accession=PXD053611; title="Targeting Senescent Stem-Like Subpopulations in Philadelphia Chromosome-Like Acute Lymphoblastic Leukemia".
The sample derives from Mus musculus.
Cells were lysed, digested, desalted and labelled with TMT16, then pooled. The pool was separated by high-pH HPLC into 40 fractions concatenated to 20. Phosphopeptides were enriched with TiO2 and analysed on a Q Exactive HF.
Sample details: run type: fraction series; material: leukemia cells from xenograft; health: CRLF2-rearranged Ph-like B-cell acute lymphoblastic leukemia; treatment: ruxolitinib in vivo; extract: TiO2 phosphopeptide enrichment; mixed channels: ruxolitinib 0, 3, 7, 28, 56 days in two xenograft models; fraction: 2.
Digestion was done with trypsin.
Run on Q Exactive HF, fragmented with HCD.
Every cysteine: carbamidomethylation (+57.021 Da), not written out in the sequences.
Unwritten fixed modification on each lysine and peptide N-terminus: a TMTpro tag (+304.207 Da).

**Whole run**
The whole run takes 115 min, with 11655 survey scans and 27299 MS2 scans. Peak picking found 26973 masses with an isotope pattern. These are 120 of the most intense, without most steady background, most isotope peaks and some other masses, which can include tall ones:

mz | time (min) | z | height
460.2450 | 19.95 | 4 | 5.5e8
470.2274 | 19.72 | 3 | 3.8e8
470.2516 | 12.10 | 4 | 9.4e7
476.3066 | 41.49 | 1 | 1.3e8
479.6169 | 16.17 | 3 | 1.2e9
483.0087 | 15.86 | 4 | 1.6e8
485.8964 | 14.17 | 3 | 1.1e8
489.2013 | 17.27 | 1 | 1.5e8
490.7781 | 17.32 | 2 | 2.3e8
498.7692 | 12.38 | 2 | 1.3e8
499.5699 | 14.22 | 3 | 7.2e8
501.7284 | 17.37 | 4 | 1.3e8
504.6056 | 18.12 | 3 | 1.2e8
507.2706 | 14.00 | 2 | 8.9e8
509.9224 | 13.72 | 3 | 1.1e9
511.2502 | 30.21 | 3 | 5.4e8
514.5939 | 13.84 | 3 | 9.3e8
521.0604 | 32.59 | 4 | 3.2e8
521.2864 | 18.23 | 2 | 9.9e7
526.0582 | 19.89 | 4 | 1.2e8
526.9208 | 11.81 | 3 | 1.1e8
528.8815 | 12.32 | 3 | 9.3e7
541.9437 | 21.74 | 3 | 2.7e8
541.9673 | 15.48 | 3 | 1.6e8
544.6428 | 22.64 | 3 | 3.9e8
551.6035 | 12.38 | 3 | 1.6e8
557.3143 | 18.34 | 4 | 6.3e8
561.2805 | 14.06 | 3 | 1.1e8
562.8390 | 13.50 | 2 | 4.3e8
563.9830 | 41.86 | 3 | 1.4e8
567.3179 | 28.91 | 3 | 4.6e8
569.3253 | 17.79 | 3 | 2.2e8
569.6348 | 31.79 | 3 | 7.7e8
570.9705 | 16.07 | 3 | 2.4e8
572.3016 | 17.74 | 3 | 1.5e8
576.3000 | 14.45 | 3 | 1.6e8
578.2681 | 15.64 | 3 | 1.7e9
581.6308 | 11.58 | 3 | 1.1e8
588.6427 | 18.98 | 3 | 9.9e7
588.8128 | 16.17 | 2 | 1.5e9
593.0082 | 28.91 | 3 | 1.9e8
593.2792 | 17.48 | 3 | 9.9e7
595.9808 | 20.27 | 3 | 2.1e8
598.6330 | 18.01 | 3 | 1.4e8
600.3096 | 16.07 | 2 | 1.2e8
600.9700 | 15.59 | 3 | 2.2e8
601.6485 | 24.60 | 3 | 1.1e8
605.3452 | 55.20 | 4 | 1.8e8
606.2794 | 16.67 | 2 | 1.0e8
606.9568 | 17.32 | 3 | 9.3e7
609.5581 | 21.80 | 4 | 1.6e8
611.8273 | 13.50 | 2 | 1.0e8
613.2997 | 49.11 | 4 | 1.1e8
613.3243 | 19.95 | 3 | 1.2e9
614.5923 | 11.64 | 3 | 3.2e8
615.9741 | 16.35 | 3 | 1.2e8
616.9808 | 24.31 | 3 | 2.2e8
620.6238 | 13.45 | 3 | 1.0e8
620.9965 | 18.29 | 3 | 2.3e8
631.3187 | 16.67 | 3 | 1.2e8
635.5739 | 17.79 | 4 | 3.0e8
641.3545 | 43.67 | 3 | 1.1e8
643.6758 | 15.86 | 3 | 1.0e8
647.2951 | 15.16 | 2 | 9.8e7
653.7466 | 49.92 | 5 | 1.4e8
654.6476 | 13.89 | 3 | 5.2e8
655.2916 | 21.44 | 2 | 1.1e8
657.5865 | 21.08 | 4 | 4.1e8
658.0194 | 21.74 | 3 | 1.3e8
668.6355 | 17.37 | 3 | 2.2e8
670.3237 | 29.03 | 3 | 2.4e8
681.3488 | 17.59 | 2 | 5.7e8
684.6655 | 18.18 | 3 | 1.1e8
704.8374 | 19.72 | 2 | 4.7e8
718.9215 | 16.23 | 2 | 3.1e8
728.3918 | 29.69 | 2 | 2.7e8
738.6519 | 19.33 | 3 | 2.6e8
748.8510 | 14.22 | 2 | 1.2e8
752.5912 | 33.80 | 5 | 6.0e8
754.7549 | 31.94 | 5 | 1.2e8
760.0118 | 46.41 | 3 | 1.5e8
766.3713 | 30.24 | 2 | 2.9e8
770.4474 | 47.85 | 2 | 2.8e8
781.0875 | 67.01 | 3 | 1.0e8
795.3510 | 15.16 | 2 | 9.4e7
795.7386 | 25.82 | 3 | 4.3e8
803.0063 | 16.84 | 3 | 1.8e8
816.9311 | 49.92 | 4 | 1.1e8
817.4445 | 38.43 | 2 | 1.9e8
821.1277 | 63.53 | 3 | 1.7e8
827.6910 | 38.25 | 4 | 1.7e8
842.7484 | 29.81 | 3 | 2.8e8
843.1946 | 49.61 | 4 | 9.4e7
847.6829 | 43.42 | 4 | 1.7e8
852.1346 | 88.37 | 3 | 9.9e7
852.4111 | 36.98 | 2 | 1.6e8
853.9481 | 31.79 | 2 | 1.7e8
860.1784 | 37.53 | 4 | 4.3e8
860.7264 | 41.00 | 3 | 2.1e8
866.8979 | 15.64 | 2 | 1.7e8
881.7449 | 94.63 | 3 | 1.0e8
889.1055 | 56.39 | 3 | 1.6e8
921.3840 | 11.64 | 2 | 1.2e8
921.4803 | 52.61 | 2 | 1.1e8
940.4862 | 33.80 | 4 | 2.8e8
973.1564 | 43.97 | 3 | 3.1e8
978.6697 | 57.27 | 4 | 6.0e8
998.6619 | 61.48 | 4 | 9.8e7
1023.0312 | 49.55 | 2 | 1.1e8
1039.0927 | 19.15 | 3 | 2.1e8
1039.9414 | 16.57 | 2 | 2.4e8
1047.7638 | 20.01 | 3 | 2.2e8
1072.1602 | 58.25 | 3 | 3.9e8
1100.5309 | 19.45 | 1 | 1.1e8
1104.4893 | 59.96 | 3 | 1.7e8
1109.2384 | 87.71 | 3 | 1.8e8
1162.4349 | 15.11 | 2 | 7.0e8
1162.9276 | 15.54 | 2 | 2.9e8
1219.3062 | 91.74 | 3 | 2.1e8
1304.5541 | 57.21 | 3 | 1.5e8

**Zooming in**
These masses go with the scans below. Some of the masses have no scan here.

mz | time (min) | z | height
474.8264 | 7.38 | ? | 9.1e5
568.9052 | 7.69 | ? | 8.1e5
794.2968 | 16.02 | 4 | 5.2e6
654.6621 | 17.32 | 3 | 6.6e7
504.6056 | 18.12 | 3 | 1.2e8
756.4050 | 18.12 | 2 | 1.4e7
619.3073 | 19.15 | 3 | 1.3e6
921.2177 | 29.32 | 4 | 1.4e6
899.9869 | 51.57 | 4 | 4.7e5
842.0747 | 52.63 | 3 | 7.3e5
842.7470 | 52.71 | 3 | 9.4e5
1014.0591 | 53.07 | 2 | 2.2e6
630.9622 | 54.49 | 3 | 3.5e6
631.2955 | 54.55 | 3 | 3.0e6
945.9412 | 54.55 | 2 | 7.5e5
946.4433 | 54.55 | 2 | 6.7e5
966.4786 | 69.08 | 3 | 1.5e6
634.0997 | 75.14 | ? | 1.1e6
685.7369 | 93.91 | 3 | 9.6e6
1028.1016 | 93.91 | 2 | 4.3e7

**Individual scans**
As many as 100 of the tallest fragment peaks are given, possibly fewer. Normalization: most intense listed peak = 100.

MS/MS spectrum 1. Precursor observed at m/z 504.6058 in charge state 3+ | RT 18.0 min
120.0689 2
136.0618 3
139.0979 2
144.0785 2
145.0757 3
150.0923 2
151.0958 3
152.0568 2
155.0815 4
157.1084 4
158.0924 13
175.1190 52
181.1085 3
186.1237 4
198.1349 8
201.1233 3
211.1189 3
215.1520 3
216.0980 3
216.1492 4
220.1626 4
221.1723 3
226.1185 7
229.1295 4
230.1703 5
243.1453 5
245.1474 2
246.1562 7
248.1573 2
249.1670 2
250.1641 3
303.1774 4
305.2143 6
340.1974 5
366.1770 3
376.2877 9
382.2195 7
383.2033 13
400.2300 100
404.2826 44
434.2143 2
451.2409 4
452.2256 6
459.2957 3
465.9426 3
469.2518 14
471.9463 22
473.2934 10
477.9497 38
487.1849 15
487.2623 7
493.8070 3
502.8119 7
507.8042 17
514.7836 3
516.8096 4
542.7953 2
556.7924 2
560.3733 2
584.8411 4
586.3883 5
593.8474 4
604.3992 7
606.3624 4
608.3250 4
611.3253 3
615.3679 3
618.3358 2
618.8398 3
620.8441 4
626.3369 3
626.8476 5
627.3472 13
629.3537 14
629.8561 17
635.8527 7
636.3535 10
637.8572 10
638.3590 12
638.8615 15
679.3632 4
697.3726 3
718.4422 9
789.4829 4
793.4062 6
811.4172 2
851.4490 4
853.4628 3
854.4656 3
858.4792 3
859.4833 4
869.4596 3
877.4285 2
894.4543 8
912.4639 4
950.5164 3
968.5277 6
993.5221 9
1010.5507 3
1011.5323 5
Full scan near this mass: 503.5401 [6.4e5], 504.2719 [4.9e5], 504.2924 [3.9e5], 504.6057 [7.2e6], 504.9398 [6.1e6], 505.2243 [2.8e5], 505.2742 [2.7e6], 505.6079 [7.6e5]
Peak annotations:
| m/z | ion |
|---|---|
| 175.1190 | y1+ |
| 246.1562 | y2+ |
| 303.1774 | y3+ |
| 400.2300 | y4+ |
| 404.2826 | b1+ |
| 604.3992 | b3+ |
| 718.4422 | b4+ |
| 789.4829 | b5+ |
| 473.2934 | b6++ |
| 556.7924 | b7++ |
| 157.1084 | y1-H2O+ |
| 158.0924 | y1-NH3+ |
| 229.1295 | y2-NH3+ |
| 382.2195 | y4-H2O+ |
| 383.2033 | y4-NH3+ |
| 469.2518 | y5-H3PO4+ |
| 1010.5507 | y10-H3PO4+ |
| 586.3883 | b3-H2O+ |
| 507.8042 | b7-H3PO4++ |
| 584.8411 | b9-H3PO4++ |
| 376.2877 | a1+ |
| 471.9463 | parent-H3PO4+++ |
| 155.0815 | internal PG |
| 201.1233 | internal VT |
| 216.0980 | internal TN |
| 226.1185 | internal PGA |
| 305.2143 | tag ion |
First choice: VVTNARS(+79.97)PGAR
Estimated confidence: 95%

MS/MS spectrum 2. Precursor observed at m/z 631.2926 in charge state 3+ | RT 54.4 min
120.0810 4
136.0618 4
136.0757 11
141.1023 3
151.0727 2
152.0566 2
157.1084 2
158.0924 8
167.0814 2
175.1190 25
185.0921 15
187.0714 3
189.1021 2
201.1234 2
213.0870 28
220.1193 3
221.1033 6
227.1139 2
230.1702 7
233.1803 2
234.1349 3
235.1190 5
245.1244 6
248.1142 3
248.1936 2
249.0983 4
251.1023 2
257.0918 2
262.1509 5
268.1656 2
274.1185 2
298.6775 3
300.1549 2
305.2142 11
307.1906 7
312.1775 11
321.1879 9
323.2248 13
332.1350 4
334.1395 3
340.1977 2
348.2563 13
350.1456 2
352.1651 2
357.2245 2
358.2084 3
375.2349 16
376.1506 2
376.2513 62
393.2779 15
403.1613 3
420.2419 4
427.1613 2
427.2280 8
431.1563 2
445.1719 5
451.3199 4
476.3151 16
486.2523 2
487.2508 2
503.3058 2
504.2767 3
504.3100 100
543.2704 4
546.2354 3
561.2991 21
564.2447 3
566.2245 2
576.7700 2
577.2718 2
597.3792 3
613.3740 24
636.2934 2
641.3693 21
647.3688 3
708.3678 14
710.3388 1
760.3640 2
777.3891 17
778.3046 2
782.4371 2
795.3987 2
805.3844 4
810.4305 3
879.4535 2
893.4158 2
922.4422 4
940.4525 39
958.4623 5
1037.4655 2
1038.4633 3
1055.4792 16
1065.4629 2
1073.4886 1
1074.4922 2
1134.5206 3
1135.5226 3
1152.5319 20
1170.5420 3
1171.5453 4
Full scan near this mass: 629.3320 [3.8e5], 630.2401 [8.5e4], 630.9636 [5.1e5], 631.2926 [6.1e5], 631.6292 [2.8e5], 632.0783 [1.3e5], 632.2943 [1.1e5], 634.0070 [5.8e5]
Peak annotations:
| m/z | ion |
|---|---|
| 175.1190 | y1+ |
| 262.1509 | y2+ |
| 375.2349 | y3+ |
| 504.2767 | y4+ |
| 561.2991 | y5+ |
| 708.3678 | y6+ |
| 376.2513 | b1+ |
| 504.3100 | b2+ |
| 641.3693 | b3+ |
| 321.1879 | b3++ |
| 427.2280 | b5++ |
| 157.1084 | y1-H2O+ |
| 158.0924 | y1-NH3+ |
| 245.1244 | y2-NH3+ |
| 357.2245 | y3-H2O+ |
| 358.2084 | y3-NH3+ |
| 487.2508 | y4-NH3+ |
| 777.3891 | y7-H3PO4+ |
| 940.4525 | y8-H3PO4+ |
| 1055.4792 | y9-H3PO4+ |
| 1152.5319 | y10-H3PO4+ |
| 576.7700 | y10-H3PO4++ |
| 543.2704 | b7-H3PO4++ |
| 348.2563 | a1+ |
| 476.3151 | a2+ |
| 613.3740 | a3+ |
| 185.0921 | internal PD-CO |
| 187.0714 | internal GE |
| 201.1234 | internal LS |
| 213.0870 | internal PD |
| 235.1190 | internal HP |
| 300.1549 | internal GEL |
| 334.1395 | internal FGE |
| 350.1456 | internal HPD |
| 376.1506 | internal PDY |
| 120.0810 | imm F |
| 136.0757 | imm Y |
| 305.2142 | tag ion |
| 577.2718 | y10-H3PO4++ isotope |
First choice: AQHPDYS(+79.97)FGELSR at M+1
Estimated confidence: 90%

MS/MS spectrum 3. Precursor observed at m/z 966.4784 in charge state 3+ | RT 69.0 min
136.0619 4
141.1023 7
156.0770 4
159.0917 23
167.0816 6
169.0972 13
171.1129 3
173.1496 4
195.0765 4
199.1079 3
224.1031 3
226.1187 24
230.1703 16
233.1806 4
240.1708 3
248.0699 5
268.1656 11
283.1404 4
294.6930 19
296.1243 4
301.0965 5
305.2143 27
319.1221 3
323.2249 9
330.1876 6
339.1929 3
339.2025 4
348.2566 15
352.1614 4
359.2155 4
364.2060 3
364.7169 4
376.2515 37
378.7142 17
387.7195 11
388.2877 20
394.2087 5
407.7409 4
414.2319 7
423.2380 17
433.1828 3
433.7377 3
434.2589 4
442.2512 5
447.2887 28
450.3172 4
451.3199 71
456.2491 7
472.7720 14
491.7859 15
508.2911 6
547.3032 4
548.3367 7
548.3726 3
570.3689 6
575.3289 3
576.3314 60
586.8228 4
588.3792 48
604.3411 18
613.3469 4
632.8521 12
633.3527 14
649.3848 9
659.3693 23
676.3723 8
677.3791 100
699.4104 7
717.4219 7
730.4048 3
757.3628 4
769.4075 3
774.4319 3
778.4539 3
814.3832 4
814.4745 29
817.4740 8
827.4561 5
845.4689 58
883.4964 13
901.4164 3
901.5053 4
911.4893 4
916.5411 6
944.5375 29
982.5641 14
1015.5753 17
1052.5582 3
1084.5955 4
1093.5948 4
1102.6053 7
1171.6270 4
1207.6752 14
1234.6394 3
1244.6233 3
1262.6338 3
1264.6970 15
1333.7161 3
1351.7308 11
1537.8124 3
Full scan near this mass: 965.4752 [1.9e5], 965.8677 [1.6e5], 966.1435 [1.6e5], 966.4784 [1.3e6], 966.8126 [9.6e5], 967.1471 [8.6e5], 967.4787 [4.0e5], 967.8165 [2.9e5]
Peak annotations:
| m/z | ion |
|---|---|
| 451.3199 | y1+ |
| 588.3792 | y2+ |
| 294.6930 | y2++ |
| 717.4219 | y3+ |
| 359.2155 | y3++ |
| 814.4745 | y4+ |
| 407.7409 | y4++ |
| 376.2515 | b1+ |
| 447.2887 | b2+ |
| 576.3314 | b3+ |
| 677.3791 | b4+ |
| 774.4319 | b5+ |
| 845.4689 | b6+ |
| 944.5375 | b7+ |
| 1015.5753 | b8+ |
| 1102.6053 | b9+ |
| 1262.6338 | b10+ |
| 570.3689 | y2-H2O+ |
| 699.4104 | y3-H2O+ |
| 883.4964 | y5-H3PO4+ |
| 442.2512 | y5-H3PO4++ |
| 982.5641 | y6-H3PO4+ |
| 491.7859 | y6-H3PO4++ |
| 1207.6752 | y8-H3PO4+ |
| 604.3411 | y8-H3PO4++ |
| 1264.6970 | y9-H3PO4+ |
| 632.8521 | y9-H3PO4++ |
| 1351.7308 | y10-H3PO4+ |
| 676.3723 | y10-H3PO4++ |
| 1537.8124 | y11-H3PO4+ |
| 769.4075 | y11-H3PO4++ |
| 659.3693 | b4-H2O+ |
| 827.4561 | b6-H2O+ |
| 1084.5955 | b9-H2O+ |
| 1244.6233 | b10-H2O+ |
| 348.2566 | a1+ |
| 548.3367 | a3+ |
| 649.3848 | a4+ |
| 817.4740 | a6+ |
| 916.5411 | a7+ |
| 1234.6394 | a10+ |
| 141.1023 | internal PA-CO |
| 169.0972 | internal PA |
| 171.1129 | internal AV |
| 199.1079 | internal TP |
| 226.1187 | internal PQ |
| 248.0699 | internal SC |
| 268.1656 | internal PAV |
| 283.1404 | internal GPQ |
| 339.2025 | internal PAVA |
| 159.0917 | imm W |
| 305.2143 | tag ion |
| 633.3527 | y9-H3PO4++ isotope |
First choice: AAETPAVASCWSGPQVS(+79.97)PEHK
Estimated confidence: 99%

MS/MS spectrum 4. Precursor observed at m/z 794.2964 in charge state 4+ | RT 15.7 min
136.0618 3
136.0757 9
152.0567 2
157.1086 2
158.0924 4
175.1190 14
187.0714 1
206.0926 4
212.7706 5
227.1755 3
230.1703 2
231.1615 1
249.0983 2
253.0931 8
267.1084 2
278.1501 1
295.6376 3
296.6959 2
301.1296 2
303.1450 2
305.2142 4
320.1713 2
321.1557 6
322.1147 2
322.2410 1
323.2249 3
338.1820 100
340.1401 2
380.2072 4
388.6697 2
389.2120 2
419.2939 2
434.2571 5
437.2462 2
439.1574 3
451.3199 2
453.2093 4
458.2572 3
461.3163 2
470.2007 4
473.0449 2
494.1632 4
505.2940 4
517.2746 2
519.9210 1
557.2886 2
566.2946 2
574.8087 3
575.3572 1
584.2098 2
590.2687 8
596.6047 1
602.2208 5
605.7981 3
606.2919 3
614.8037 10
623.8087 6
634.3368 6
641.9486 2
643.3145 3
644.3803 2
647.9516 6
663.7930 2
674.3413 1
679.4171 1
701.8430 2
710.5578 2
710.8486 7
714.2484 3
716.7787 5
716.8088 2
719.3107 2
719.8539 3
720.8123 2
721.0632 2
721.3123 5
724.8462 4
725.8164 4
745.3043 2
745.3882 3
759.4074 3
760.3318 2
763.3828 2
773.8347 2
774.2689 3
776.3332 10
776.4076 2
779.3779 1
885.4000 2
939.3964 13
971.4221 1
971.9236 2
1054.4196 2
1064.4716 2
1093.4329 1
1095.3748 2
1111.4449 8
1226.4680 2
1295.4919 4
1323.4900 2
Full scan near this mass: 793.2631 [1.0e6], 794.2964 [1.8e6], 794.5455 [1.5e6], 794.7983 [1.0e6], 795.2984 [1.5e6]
Peak annotations:
| m/z | ion |
|---|---|
| 175.1190 | y1+ |
| 338.1820 | y2+ |
| 453.2093 | y3+ |
| 590.2687 | y4+ |
| 295.6376 | y4++ |
| 719.3107 | y5+ |
| 776.3332 | y6+ |
| 388.6697 | y6++ |
| 939.3964 | y7+ |
| 470.2007 | y7++ |
| 1054.4196 | y8+ |
| 1111.4449 | y9+ |
| 1226.4680 | y10+ |
| 461.3163 | b1+ |
| 231.1615 | b1++ |
| 575.3572 | b2+ |
| 157.1086 | y1-H2O+ |
| 158.0924 | y1-NH3+ |
| 320.1713 | y2-H2O+ |
| 321.1557 | y2-NH3+ |
| 1093.4329 | y9-H2O+ |
| 1295.4919 | y11-H3PO4+ |
| 716.7787 | y12-H3PO4++ |
| 644.3803 | b3-H3PO4+ |
| 759.4074 | b4-H3PO4+ |
| 380.2072 | b4-H3PO4++ |
| 458.2572 | b5-H3PO4++ |
| 566.2946 | b7-H3PO4++ |
| 623.8087 | b8-H3PO4++ |
| 663.7930 | b8-H2O++ |
| 773.8347 | b10-H3PO4++ |
| 187.0714 | internal GE |
| 249.0983 | internal EH-H2O |
| 253.0931 | internal HD |
| 267.1084 | internal EH |
| 439.1574 | internal GEHD |
| 136.0757 | imm Y |
| 305.2142 | tag ion |
First choice: RNS(+79.97)DRSEDGY(+79.97)HS(+79.97)DGDYGEHDYR
Estimated confidence: 80%
Other candidates: RNS(+79.97)DRS(+79.97)EDGYHS(+79.97)DGDYGEHDYR 15%

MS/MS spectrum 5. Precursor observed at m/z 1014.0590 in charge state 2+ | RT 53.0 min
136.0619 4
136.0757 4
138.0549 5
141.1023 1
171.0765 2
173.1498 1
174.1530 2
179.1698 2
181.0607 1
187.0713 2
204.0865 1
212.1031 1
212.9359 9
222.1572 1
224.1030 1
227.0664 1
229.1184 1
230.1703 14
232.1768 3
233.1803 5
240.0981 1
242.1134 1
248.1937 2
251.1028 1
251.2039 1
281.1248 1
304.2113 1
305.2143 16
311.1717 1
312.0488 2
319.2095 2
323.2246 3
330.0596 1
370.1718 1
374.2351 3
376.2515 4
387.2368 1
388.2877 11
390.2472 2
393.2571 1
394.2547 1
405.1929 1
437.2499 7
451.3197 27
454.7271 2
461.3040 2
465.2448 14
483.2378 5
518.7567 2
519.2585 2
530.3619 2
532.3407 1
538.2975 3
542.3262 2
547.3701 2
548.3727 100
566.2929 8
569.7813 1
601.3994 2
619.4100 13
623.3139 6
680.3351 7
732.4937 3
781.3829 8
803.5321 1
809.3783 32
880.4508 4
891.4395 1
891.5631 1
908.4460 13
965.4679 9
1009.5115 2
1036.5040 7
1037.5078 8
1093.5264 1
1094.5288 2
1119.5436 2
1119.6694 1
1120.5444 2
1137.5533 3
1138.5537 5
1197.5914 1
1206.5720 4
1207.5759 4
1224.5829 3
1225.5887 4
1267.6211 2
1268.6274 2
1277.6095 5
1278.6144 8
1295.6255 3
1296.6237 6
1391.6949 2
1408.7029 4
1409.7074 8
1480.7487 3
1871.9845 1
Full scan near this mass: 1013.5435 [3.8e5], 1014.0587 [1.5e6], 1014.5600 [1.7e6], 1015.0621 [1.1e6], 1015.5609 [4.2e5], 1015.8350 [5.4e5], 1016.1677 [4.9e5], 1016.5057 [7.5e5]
Peak annotations:
| m/z | ion |
|---|---|
| 451.3197 | y1+ |
| 548.3727 | y2+ |
| 619.4100 | y3+ |
| 732.4937 | y4+ |
| 803.5321 | y5+ |
| 1119.6694 | y9+ |
| 465.2448 | b1+ |
| 566.2929 | b2+ |
| 623.3139 | b3+ |
| 680.3351 | b4+ |
| 809.3783 | b5+ |
| 908.4460 | b6+ |
| 965.4679 | b7+ |
| 1036.5040 | b8+ |
| 1137.5533 | b9+ |
| 1224.5829 | b10+ |
| 1295.6255 | b11+ |
| 1408.7029 | b12+ |
| 530.3619 | y2-H2O+ |
| 601.3994 | y3-H2O+ |
| 1119.5436 | b9-H2O+ |
| 1206.5720 | b10-H2O+ |
| 1277.6095 | b11-H2O+ |
| 437.2499 | a1+ |
| 538.2975 | a2+ |
| 781.3829 | a5+ |
| 880.4508 | a6+ |
| 1267.6211 | a11+ |
| 187.0713 | internal GE |
| 229.1184 | internal EV |
| 305.2143 | tag ion |
| 1037.5078 | b8+ isotope |
| 1120.5444 | b9-H2O+ isotope |
| 1207.5759 | b10-H2O+ isotope |
| 1225.5887 | b10+ isotope |
| 1268.6274 | a11+ isotope |
First choice: CTGGEVGATSALAPK
Estimated confidence: 99%

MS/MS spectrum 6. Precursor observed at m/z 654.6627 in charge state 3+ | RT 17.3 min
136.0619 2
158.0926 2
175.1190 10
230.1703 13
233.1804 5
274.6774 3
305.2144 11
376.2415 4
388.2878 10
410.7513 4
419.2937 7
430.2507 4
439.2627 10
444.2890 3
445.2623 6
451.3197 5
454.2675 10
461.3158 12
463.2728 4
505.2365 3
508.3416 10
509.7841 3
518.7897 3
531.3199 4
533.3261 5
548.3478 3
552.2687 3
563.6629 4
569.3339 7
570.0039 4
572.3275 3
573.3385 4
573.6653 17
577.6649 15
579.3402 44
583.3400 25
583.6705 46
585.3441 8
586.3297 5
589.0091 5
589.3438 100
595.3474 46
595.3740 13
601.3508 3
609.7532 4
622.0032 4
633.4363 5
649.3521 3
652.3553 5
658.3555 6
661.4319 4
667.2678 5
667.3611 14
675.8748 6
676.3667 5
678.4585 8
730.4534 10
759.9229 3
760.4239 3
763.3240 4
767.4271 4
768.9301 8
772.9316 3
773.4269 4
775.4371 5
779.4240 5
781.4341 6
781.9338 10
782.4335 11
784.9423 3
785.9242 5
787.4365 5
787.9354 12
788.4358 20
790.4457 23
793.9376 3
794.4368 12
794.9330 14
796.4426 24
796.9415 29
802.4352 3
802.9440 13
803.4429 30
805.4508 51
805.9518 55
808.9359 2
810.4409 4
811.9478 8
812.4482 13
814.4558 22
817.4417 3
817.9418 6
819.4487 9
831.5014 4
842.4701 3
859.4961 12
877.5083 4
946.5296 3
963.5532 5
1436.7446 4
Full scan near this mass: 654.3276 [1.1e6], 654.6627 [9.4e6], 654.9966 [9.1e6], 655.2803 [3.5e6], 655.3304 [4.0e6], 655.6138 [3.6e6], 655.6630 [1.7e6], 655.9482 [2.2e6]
Peak annotations:
| m/z | ion |
|---|---|
| 451.3197 | y1+ |
| 508.3416 | y2+ |
| 595.3740 | y3+ |
| 376.2415 | y4++ |
| 461.3158 | b1+ |
| 548.3478 | b2+ |
| 274.6774 | b2++ |
| 661.4319 | b3+ |
| 410.7513 | y5-H3PO4++ |
| 454.2675 | y6-H3PO4++ |
| 518.7897 | y7-H3PO4++ |
| 531.3199 | b2-NH3+ |
| 730.4534 | b4-H3PO4+ |
| 859.4961 | b5-H3PO4+ |
| 430.2507 | b5-H3PO4++ |
| 946.5296 | b6-H3PO4+ |
| 633.4363 | a3+ |
| 622.0032 | parent-H3PO4+++ |
| 305.2144 | tag ion |
First choice: RSIS(+79.97)ESS(+79.97)RSGK
Estimated confidence: 80%
Other candidates: anything else 20%

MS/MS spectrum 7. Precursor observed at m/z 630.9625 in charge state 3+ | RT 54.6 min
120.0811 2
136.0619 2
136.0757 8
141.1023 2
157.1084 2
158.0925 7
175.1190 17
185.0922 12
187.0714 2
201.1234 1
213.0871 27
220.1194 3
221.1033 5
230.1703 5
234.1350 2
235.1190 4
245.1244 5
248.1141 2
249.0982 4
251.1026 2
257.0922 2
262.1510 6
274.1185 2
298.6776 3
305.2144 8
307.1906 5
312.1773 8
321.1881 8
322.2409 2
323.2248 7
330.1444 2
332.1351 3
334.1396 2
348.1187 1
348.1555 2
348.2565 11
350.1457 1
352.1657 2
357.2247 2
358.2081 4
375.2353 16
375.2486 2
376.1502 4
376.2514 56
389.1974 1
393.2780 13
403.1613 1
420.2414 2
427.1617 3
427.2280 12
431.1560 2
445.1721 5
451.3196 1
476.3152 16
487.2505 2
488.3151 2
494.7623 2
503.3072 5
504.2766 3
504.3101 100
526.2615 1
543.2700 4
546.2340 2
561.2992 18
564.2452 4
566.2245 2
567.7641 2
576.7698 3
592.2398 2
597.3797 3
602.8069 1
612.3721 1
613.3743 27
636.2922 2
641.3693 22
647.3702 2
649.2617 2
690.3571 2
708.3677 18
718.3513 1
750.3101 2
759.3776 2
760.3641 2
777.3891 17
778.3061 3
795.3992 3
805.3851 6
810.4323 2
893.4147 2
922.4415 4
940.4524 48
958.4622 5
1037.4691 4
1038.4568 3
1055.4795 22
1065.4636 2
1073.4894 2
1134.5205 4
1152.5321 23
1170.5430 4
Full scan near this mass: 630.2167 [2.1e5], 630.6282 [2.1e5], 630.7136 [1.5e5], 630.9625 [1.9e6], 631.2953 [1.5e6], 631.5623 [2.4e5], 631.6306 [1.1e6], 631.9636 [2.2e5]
Peak annotations:
| m/z | ion |
|---|---|
| 175.1190 | y1+ |
| 262.1510 | y2+ |
| 375.2353 | y3+ |
| 504.2766 | y4+ |
| 561.2992 | y5+ |
| 708.3677 | y6+ |
| 376.2514 | b1+ |
| 504.3101 | b2+ |
| 641.3693 | b3+ |
| 321.1881 | b3++ |
| 427.2280 | b5++ |
| 157.1084 | y1-H2O+ |
| 158.0925 | y1-NH3+ |
| 245.1244 | y2-NH3+ |
| 357.2247 | y3-H2O+ |
| 358.2081 | y3-NH3+ |
| 487.2505 | y4-NH3+ |
| 690.3571 | y6-H2O+ |
| 777.3891 | y7-H3PO4+ |
| 389.1974 | y7-H3PO4++ |
| 940.4524 | y8-H3PO4+ |
| 1055.4795 | y9-H3PO4+ |
| 1152.5321 | y10-H3PO4+ |
| 576.7698 | y10-H3PO4++ |
| 543.2700 | b7-H3PO4++ |
| 750.3101 | b10-NH3++ |
| 348.2565 | a1+ |
| 476.3152 | a2+ |
| 613.3743 | a3+ |
| 185.0922 | internal PD-CO |
| 187.0714 | internal GE |
| 201.1234 | internal LS |
| 213.0871 | internal PD |
| 235.1190 | internal HP |
| 334.1396 | internal FGE |
| 350.1457 | internal HPD |
| 376.1502 | internal PDY |
| 120.0811 | imm F |
| 136.0757 | imm Y |
| 305.2144 | tag ion |
First choice: AQHPDYS(+79.97)FGELSR
Estimated confidence: 99%

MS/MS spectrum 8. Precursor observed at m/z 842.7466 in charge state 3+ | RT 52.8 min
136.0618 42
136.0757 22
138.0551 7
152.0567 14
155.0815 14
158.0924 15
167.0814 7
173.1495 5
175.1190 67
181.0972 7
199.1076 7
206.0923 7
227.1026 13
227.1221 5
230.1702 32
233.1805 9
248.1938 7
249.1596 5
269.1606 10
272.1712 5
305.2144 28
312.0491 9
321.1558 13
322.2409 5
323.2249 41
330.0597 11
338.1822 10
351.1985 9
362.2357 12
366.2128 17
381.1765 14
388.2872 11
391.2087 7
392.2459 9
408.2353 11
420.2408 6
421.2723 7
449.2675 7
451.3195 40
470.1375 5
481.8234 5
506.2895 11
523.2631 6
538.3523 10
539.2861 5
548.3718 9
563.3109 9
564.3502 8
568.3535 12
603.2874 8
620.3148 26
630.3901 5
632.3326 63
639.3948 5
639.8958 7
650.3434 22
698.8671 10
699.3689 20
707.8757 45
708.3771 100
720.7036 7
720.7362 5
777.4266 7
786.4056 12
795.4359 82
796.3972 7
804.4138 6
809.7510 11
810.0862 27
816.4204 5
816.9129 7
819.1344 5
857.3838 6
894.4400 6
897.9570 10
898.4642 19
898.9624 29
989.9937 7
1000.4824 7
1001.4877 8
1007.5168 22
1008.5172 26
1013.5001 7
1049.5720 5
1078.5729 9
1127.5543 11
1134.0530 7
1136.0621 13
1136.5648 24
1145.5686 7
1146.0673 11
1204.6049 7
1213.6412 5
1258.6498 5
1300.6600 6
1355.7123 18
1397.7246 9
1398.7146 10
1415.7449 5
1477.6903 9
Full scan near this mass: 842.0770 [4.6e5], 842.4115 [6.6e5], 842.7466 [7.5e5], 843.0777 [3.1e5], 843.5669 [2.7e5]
Peak annotations:
| m/z | ion |
|---|---|
| 175.1190 | y1+ |
| 338.1822 | y2+ |
| 564.3502 | y4+ |
| 795.4359 | y7+ |
| 1007.5168 | y9+ |
| 707.8757 | y13++ |
| 897.9570 | y17++ |
| 362.2357 | b1+ |
| 449.2675 | b2+ |
| 506.2895 | b3+ |
| 563.3109 | b4+ |
| 158.0924 | y1-NH3+ |
| 321.1558 | y2-NH3+ |
| 777.4266 | y7-H2O+ |
| 1300.6600 | y12-NH3+ |
| 650.3434 | y12-H2O++ |
| 1397.7246 | y13-NH3+ |
| 698.8671 | y13-H2O++ |
| 699.3689 | y13-NH3++ |
| 632.3326 | b5-H3PO4+ |
| 786.4056 | b7-H3PO4+ |
| 421.2723 | a2+ |
| 381.1765 | internal PGPE |
| 408.2353 | internal PPGR |
| 523.2631 | internal PGRPD |
| 620.3148 | internal PPGRPD |
| 136.0757 | imm Y |
| 305.2144 | tag ion |
| 708.3771 | y13++ isotope |
| 898.4642 | y17++ isotope |
| 898.9624 | y17++ 2nd isotope |
| 1008.5172 | y9+ isotope |
First choice: GSGGS(+79.97)PGPEPPGRPDGSSLLYR at M+2
Estimated confidence: 99%

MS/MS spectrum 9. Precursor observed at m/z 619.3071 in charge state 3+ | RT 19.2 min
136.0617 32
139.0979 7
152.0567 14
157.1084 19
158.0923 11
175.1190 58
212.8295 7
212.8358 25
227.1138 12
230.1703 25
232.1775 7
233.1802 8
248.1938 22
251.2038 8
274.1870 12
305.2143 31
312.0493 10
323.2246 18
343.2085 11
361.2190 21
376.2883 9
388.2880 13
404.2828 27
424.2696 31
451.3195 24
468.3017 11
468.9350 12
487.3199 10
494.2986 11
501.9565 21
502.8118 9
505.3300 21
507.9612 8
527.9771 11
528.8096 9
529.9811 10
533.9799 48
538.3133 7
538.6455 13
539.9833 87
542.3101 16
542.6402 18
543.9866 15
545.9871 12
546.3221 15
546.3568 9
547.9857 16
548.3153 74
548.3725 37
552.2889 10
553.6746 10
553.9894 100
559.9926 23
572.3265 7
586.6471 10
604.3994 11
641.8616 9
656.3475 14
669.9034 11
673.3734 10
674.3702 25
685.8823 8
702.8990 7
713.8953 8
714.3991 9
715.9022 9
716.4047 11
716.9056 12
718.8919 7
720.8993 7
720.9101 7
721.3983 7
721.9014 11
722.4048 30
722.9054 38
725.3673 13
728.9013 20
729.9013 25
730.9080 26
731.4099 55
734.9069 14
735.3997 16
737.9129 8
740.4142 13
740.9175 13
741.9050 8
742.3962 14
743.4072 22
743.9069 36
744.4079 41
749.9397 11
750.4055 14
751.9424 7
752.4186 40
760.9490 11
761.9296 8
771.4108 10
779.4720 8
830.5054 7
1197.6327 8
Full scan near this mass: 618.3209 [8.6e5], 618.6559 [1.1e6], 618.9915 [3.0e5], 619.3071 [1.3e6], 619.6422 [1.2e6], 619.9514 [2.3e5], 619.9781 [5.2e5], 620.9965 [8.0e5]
Peak annotations:
| m/z | ion |
|---|---|
| 175.1190 | y1+ |
| 274.1870 | y2+ |
| 361.2190 | y3+ |
| 404.2828 | b1+ |
| 505.3300 | b2+ |
| 604.3994 | b3+ |
| 424.2696 | b5++ |
| 157.1084 | y1-H2O+ |
| 158.0923 | y1-NH3+ |
| 343.2085 | y3-H2O+ |
| 673.3734 | y6-H3PO4+ |
| 487.3199 | b2-H2O+ |
| 830.5054 | b5-NH3+ |
| 494.2986 | b7-H3PO4++ |
| 376.2883 | a1+ |
| 586.6471 | parent-H3PO4+++ |
| 305.2143 | tag ion |
First choice: VTVSRAS(+79.97)SS(+79.97)RSVR
Estimated confidence: 40%
Other candidates: VTVSRAS(+79.97)S(+79.97)SRSVR 30%; VTVSRAS(+79.97)SSRS(+79.97)VR 15%; anything else 15%

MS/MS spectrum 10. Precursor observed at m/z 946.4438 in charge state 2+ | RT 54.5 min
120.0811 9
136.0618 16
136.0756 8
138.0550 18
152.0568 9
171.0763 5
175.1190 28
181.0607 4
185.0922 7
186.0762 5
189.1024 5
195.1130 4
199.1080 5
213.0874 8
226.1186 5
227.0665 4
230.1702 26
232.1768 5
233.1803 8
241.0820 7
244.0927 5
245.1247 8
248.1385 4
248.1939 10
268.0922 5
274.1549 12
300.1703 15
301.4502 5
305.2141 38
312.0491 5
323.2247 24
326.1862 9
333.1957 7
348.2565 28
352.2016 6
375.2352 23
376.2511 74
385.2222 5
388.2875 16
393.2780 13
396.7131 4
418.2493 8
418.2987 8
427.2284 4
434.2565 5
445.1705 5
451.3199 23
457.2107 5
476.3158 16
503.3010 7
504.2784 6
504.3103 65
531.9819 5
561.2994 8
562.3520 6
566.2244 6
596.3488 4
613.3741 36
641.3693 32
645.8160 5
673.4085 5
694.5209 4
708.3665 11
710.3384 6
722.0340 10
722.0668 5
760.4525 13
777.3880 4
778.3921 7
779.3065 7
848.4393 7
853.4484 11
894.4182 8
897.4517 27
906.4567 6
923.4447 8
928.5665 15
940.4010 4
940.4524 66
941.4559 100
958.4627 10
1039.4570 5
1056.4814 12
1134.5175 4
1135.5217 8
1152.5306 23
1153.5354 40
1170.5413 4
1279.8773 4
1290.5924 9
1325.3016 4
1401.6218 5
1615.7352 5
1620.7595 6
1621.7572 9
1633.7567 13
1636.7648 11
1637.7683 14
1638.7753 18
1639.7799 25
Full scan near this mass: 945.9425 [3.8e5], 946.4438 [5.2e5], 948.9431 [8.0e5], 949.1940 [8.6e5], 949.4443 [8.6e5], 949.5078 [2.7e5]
Peak annotations:
| m/z | ion |
|---|---|
| 175.1190 | y1+ |
| 375.2352 | y3+ |
| 504.2784 | y4+ |
| 561.2994 | y5+ |
| 708.3665 | y6+ |
| 376.2511 | b1+ |
| 504.3103 | b2+ |
| 641.3693 | b3+ |
| 853.4484 | b5+ |
| 245.1247 | y2-NH3+ |
| 777.3880 | y7-H3PO4+ |
| 940.4524 | y8-H3PO4+ |
| 1152.5306 | y10-H3PO4+ |
| 348.2565 | a1+ |
| 476.3158 | a2+ |
| 613.3741 | a3+ |
| 120.0811 | imm F |
| 136.0756 | imm Y |
| 305.2141 | tag ion |
| 778.3921 | y7-H3PO4+ isotope |
| 941.4559 | y8-H3PO4+ isotope |
| 1153.5354 | y10-H3PO4+ isotope |
First choice: AQHPDYS(+79.97)FGELSR at M+1
Estimated confidence: 95%

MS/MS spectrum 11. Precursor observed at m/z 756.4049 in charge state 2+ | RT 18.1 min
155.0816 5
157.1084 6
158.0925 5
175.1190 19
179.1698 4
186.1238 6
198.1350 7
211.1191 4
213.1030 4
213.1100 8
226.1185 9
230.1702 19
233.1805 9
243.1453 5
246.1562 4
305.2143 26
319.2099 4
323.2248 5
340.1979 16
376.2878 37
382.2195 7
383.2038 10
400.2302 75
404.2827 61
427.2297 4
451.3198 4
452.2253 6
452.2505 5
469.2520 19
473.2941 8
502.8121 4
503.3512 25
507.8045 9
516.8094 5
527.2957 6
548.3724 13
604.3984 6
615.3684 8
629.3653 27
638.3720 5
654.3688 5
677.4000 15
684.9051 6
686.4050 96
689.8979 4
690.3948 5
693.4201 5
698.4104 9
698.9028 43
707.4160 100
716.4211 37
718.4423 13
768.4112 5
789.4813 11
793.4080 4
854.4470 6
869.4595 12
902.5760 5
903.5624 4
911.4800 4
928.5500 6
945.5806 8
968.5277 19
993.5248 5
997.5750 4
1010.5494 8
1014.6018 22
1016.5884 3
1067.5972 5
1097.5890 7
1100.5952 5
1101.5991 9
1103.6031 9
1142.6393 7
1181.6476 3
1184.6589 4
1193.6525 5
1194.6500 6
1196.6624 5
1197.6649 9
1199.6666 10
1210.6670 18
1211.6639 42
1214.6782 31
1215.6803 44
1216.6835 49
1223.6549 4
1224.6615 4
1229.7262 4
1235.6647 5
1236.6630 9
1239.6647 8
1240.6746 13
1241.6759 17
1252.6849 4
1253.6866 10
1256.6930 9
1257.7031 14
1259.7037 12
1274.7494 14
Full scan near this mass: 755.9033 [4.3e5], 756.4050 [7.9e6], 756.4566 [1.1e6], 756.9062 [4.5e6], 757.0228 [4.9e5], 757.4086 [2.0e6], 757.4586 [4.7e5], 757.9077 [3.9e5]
Same neutral mass as scan 1, at another charge and at about the same time. The peaks in common include scan 1's b1+, b3+, b4+, b5+, b6++, y1+, y2+ and y4+.
Peak annotations:
| m/z | ion |
|---|---|
| 175.1190 | y1+ |
| 246.1562 | y2+ |
| 400.2302 | y4+ |
| 404.2827 | b1+ |
| 503.3512 | b2+ |
| 604.3984 | b3+ |
| 718.4423 | b4+ |
| 789.4813 | b5+ |
| 945.5806 | b6+ |
| 473.2941 | b6++ |
| 157.1084 | y1-H2O+ |
| 158.0925 | y1-NH3+ |
| 382.2195 | y4-H2O+ |
| 383.2038 | y4-NH3+ |
| 469.2520 | y5-H3PO4+ |
| 911.4800 | y9-H3PO4+ |
| 1010.5494 | y10-H3PO4+ |
| 928.5500 | b6-NH3+ |
| 1014.6018 | b7-H3PO4+ |
| 507.8045 | b7-H3PO4++ |
| 376.2878 | a1+ |
| 707.4160 | parent-H3PO4++ |
| 226.1185 | internal PGA |
| 305.2143 | tag ion |
First choice: VVTNARS(+79.97)PGAR
Estimated confidence: 99%

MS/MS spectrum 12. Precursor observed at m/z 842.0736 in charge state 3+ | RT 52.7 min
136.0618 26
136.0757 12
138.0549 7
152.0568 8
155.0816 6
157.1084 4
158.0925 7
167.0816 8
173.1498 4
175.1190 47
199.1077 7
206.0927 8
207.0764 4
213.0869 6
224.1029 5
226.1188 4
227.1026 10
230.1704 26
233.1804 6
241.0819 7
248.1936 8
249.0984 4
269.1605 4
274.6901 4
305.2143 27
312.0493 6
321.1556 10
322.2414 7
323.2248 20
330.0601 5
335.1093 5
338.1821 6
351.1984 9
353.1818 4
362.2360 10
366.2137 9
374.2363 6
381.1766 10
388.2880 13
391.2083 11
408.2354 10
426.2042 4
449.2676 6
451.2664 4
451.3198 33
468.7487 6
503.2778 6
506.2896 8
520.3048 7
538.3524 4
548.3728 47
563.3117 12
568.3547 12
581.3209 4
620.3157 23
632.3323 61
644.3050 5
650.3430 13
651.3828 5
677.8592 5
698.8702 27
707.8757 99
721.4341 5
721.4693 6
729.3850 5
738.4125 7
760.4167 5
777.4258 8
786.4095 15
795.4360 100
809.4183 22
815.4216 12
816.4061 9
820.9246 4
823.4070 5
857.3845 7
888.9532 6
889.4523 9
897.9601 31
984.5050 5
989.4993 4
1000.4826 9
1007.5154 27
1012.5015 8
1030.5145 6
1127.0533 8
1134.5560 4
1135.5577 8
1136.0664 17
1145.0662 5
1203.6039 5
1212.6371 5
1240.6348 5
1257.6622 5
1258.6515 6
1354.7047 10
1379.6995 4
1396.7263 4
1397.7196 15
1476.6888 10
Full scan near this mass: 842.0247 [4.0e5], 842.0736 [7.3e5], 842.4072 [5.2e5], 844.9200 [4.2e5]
Peak annotations:
| m/z | ion |
|---|---|
| 175.1190 | y1+ |
| 338.1821 | y2+ |
| 451.2664 | y3+ |
| 651.3828 | y5+ |
| 738.4125 | y6+ |
| 795.4360 | y7+ |
| 1007.5154 | y9+ |
| 707.8757 | y13++ |
| 820.9246 | y15++ |
| 897.9601 | y17++ |
| 362.2360 | b1+ |
| 449.2676 | b2+ |
| 506.2896 | b3+ |
| 563.3117 | b4+ |
| 157.1084 | y1-H2O+ |
| 158.0925 | y1-NH3+ |
| 321.1556 | y2-NH3+ |
| 777.4258 | y7-H2O+ |
| 989.4993 | y9-H2O+ |
| 1203.6039 | y11-NH3+ |
| 650.3430 | y12-H2O++ |
| 1396.7263 | y13-H2O+ |
| 1397.7196 | y13-NH3+ |
| 698.8702 | y13-H2O++ |
| 888.9532 | y17-H2O++ |
| 889.4523 | y17-NH3++ |
| 632.3323 | b5-H3PO4+ |
| 729.3850 | b6-H3PO4+ |
| 786.4095 | b7-H3PO4+ |
| 1012.5015 | b9-H3PO4+ |
| 816.4061 | b15-H3PO4++ |
| 809.4183 | parent-H3PO4+++ |
| 155.0816 | internal PG |
| 199.1077 | internal PE-CO |
| 213.0869 | internal PD |
| 227.1026 | internal PE |
| 381.1766 | internal PGPE |
| 408.2354 | internal PPGR |
| 620.3157 | internal PPGRPD |
| 136.0757 | imm Y |
| 305.2143 | tag ion |
First choice: GSGGS(+79.97)PGPEPPGRPDGSSLLYR
Estimated confidence: 99%

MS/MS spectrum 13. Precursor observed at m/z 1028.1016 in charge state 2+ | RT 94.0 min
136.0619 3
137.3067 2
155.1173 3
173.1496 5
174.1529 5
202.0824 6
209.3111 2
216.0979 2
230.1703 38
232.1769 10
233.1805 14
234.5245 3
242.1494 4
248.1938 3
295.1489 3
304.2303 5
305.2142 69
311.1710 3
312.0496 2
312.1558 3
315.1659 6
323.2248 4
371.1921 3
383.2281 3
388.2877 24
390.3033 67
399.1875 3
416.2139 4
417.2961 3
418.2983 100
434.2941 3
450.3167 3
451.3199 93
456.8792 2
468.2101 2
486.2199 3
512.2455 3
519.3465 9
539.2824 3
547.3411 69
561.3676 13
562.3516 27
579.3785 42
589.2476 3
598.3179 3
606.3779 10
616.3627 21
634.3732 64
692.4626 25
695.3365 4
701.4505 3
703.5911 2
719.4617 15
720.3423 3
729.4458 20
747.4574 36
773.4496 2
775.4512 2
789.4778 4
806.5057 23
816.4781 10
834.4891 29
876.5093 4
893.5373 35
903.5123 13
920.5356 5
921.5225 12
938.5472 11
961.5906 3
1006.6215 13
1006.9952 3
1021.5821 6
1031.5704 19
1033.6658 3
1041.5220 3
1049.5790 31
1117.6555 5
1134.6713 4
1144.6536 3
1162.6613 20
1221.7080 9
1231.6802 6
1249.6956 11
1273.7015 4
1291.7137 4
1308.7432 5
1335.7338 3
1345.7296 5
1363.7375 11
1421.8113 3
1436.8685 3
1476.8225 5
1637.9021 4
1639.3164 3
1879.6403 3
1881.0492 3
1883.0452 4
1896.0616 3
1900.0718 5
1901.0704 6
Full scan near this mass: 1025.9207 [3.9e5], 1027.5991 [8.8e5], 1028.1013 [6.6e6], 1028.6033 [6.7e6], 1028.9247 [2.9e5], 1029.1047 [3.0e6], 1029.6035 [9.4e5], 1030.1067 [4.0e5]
Peak annotations:
| m/z | ion |
|---|---|
| 451.3199 | y1+ |
| 579.3785 | y2+ |
| 692.4626 | y3+ |
| 806.5057 | y4+ |
| 893.5373 | y5+ |
| 1006.6215 | y6+ |
| 1134.6713 | y7+ |
| 1221.7080 | y8+ |
| 1308.7432 | y9+ |
| 1637.9021 | y12+ |
| 418.2983 | b1+ |
| 547.3411 | b2+ |
| 634.3732 | b3+ |
| 747.4574 | b4+ |
| 834.4891 | b5+ |
| 921.5225 | b6+ |
| 1049.5790 | b7+ |
| 1162.6613 | b8+ |
| 1249.6956 | b9+ |
| 1363.7375 | b10+ |
| 1476.8225 | b11+ |
| 434.2941 | y1-NH3+ |
| 561.3676 | y2-H2O+ |
| 562.3516 | y2-NH3+ |
| 789.4778 | y4-NH3+ |
| 876.5093 | y5-NH3+ |
| 1117.6555 | y7-NH3+ |
| 1291.7137 | y9-NH3+ |
| 616.3627 | b3-H2O+ |
| 729.4458 | b4-H2O+ |
| 816.4781 | b5-H2O+ |
| 903.5123 | b6-H2O+ |
| 1031.5704 | b7-H2O+ |
| 1144.6536 | b8-H2O+ |
| 1231.6802 | b9-H2O+ |
| 1345.7296 | b10-H2O+ |
| 390.3033 | a1+ |
| 519.3465 | a2+ |
| 606.3779 | a3+ |
| 719.4617 | a4+ |
| 1021.5821 | a7+ |
| 202.0824 | internal SN |
| 216.0979 | internal SQ |
| 242.1494 | internal QL |
| 315.1659 | internal LSN |
| 416.2139 | internal LSSQ |
| 305.2142 | tag ion |
First choice: IESLSSQLSNLQK
Estimated confidence: 99%

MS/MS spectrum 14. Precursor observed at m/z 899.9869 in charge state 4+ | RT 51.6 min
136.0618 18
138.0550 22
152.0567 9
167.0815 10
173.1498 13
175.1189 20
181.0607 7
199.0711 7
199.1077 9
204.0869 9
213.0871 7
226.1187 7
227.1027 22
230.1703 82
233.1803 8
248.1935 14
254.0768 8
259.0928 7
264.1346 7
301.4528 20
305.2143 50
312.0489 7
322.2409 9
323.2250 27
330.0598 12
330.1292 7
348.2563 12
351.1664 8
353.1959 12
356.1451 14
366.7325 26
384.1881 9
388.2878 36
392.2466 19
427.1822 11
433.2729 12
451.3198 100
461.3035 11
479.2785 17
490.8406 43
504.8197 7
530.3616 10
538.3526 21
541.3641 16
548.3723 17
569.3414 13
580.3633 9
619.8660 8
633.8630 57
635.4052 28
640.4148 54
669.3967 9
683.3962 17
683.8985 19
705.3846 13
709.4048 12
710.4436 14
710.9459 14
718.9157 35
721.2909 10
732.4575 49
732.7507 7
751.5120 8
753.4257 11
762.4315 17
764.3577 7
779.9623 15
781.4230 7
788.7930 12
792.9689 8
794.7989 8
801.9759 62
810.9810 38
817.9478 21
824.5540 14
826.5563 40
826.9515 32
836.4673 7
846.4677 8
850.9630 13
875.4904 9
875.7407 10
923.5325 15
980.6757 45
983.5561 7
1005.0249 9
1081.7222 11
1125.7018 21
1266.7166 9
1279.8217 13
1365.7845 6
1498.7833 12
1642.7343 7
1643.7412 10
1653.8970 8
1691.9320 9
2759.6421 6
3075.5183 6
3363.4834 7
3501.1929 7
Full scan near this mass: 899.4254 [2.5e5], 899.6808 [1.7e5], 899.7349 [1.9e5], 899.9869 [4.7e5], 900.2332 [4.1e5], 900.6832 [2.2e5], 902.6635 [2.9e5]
Peak annotations:
| m/z | ion |
|---|---|
| 451.3198 | y1+ |
| 980.6757 | y3+ |
| 490.8406 | y3++ |
| 1081.7222 | y4+ |
| 541.3641 | y4++ |
| 1279.8217 | y6+ |
| 640.4148 | y6++ |
| 392.2466 | b1+ |
| 479.2785 | b2+ |
| 504.8197 | b4++ |
| 569.3414 | b5++ |
| 1266.7166 | b6+ |
| 633.8630 | b6++ |
| 1365.7845 | b7+ |
| 683.3962 | b7++ |
| 718.9157 | b8++ |
| 762.4315 | b9++ |
| 826.9515 | b10++ |
| 710.4436 | y8-H3PO4++ |
| 850.9630 | y10-NH3++ |
| 923.5325 | y12-H3PO4++ |
| 753.4257 | b9-H2O++ |
| 817.9478 | b10-H2O++ |
| 330.1292 | internal EEA |
| 356.1451 | internal EPE |
| 427.1822 | internal PEEA |
| 732.4575 | internal TTPK |
| 305.2143 | tag ion |
| 683.8985 | b7++ isotope |
| 710.9459 | y8-H3PO4++ isotope |
First choice: SSPKEEVASEPEEAAS(+79.97)PTTPKK at M+1
Estimated confidence: 99%

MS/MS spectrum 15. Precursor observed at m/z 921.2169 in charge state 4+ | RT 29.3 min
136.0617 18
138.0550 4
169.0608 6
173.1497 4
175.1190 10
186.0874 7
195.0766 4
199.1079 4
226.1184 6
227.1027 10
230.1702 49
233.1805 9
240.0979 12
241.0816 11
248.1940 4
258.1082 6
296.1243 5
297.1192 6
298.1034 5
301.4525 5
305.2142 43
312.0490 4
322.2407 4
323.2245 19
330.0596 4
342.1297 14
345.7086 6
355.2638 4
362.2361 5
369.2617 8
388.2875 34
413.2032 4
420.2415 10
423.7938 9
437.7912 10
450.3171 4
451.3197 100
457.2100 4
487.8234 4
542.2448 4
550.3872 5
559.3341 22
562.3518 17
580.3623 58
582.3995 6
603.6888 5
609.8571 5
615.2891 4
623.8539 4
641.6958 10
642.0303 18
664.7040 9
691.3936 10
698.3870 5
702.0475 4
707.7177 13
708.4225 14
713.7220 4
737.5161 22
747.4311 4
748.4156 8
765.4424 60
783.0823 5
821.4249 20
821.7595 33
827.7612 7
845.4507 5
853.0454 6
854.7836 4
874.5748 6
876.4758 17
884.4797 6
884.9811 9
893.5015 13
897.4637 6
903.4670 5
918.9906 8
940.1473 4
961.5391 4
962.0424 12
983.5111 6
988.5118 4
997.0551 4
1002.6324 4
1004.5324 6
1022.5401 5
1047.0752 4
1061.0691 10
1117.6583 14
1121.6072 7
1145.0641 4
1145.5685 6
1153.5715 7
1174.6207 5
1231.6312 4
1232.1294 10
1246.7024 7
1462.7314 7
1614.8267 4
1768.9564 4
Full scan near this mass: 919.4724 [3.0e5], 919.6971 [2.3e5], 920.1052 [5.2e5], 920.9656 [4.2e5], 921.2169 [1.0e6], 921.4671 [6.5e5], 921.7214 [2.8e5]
Peak annotations:
| m/z | ion |
|---|---|
| 451.3197 | y1+ |
| 580.3623 | y2+ |
| 708.4225 | y3+ |
| 765.4424 | y4+ |
| 893.5015 | y5+ |
| 1022.5401 | y6+ |
| 1121.6072 | y7+ |
| 1462.7314 | y10+ |
| 737.5161 | b1+ |
| 369.2617 | b1++ |
| 874.5748 | b2+ |
| 437.7912 | b2++ |
| 1002.6324 | b3+ |
| 1117.6583 | b4+ |
| 559.3341 | b4++ |
| 1246.7024 | b5+ |
| 623.8539 | b5++ |
| 962.0424 | b8++ |
| 641.6958 | b8+++ |
| 562.3518 | y2-H2O+ |
| 691.3936 | y3-NH3+ |
| 345.7086 | y3-H2O++ |
| 747.4311 | y4-H2O+ |
| 748.4156 | y4-NH3+ |
| 876.4758 | y5-NH3+ |
| 1004.5324 | y6-H2O+ |
| 1061.0691 | b10-H3PO4++ |
| 1231.6312 | b13-H3PO4++ |
| 186.0874 | internal QG |
| 199.1079 | internal EP-CO |
| 227.1027 | internal EP |
| 240.0979 | internal EQ-H2O |
| 258.1082 | internal EQ |
| 342.1297 | internal PED |
| 305.2142 | tag ion |
| 642.0303 | b8+++ isotope |
| 1232.1294 | b13-H3PO4++ isotope |
First choice: KHQDEKEDS(+79.97)EPEDVEQGQEK at M+1
Estimated confidence: 99%

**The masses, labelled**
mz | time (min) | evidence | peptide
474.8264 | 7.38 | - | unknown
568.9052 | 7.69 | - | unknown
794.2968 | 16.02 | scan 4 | RNS(+79.97)DRSEDGY(+79.97)HS(+79.97)DGDYGEHDYR (site uncertain)
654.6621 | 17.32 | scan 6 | RSIS(+79.97)ESS(+79.97)RSGK (uncertain)
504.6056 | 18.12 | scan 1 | VVTNARS(+79.97)PGAR
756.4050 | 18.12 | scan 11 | VVTNARS(+79.97)PGAR
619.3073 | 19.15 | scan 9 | VTVSRAS(+79.97)SS(+79.97)RSVR (site uncertain)
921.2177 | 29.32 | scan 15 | KHQDEKEDS(+79.97)EPEDVEQGQEK at M+1
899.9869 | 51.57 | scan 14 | SSPKEEVASEPEEAAS(+79.97)PTTPKK at M+1
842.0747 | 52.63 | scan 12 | GSGGS(+79.97)PGPEPPGRPDGSSLLYR
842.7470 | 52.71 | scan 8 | GSGGS(+79.97)PGPEPPGRPDGSSLLYR at M+2
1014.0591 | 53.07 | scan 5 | CTGGEVGATSALAPK
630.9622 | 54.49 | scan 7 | AQHPDYS(+79.97)FGELSR
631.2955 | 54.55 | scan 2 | AQHPDYS(+79.97)FGELSR at M+1
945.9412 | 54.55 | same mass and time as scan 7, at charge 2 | AQHPDYS(+79.97)FGELSR
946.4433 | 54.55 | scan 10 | AQHPDYS(+79.97)FGELSR at M+1
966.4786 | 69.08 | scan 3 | AAETPAVASCWSGPQVS(+79.97)PEHK
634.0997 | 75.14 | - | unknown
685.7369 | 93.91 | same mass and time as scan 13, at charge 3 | IESLSSQLSNLQK
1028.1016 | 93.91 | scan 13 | IESLSSQLSNLQK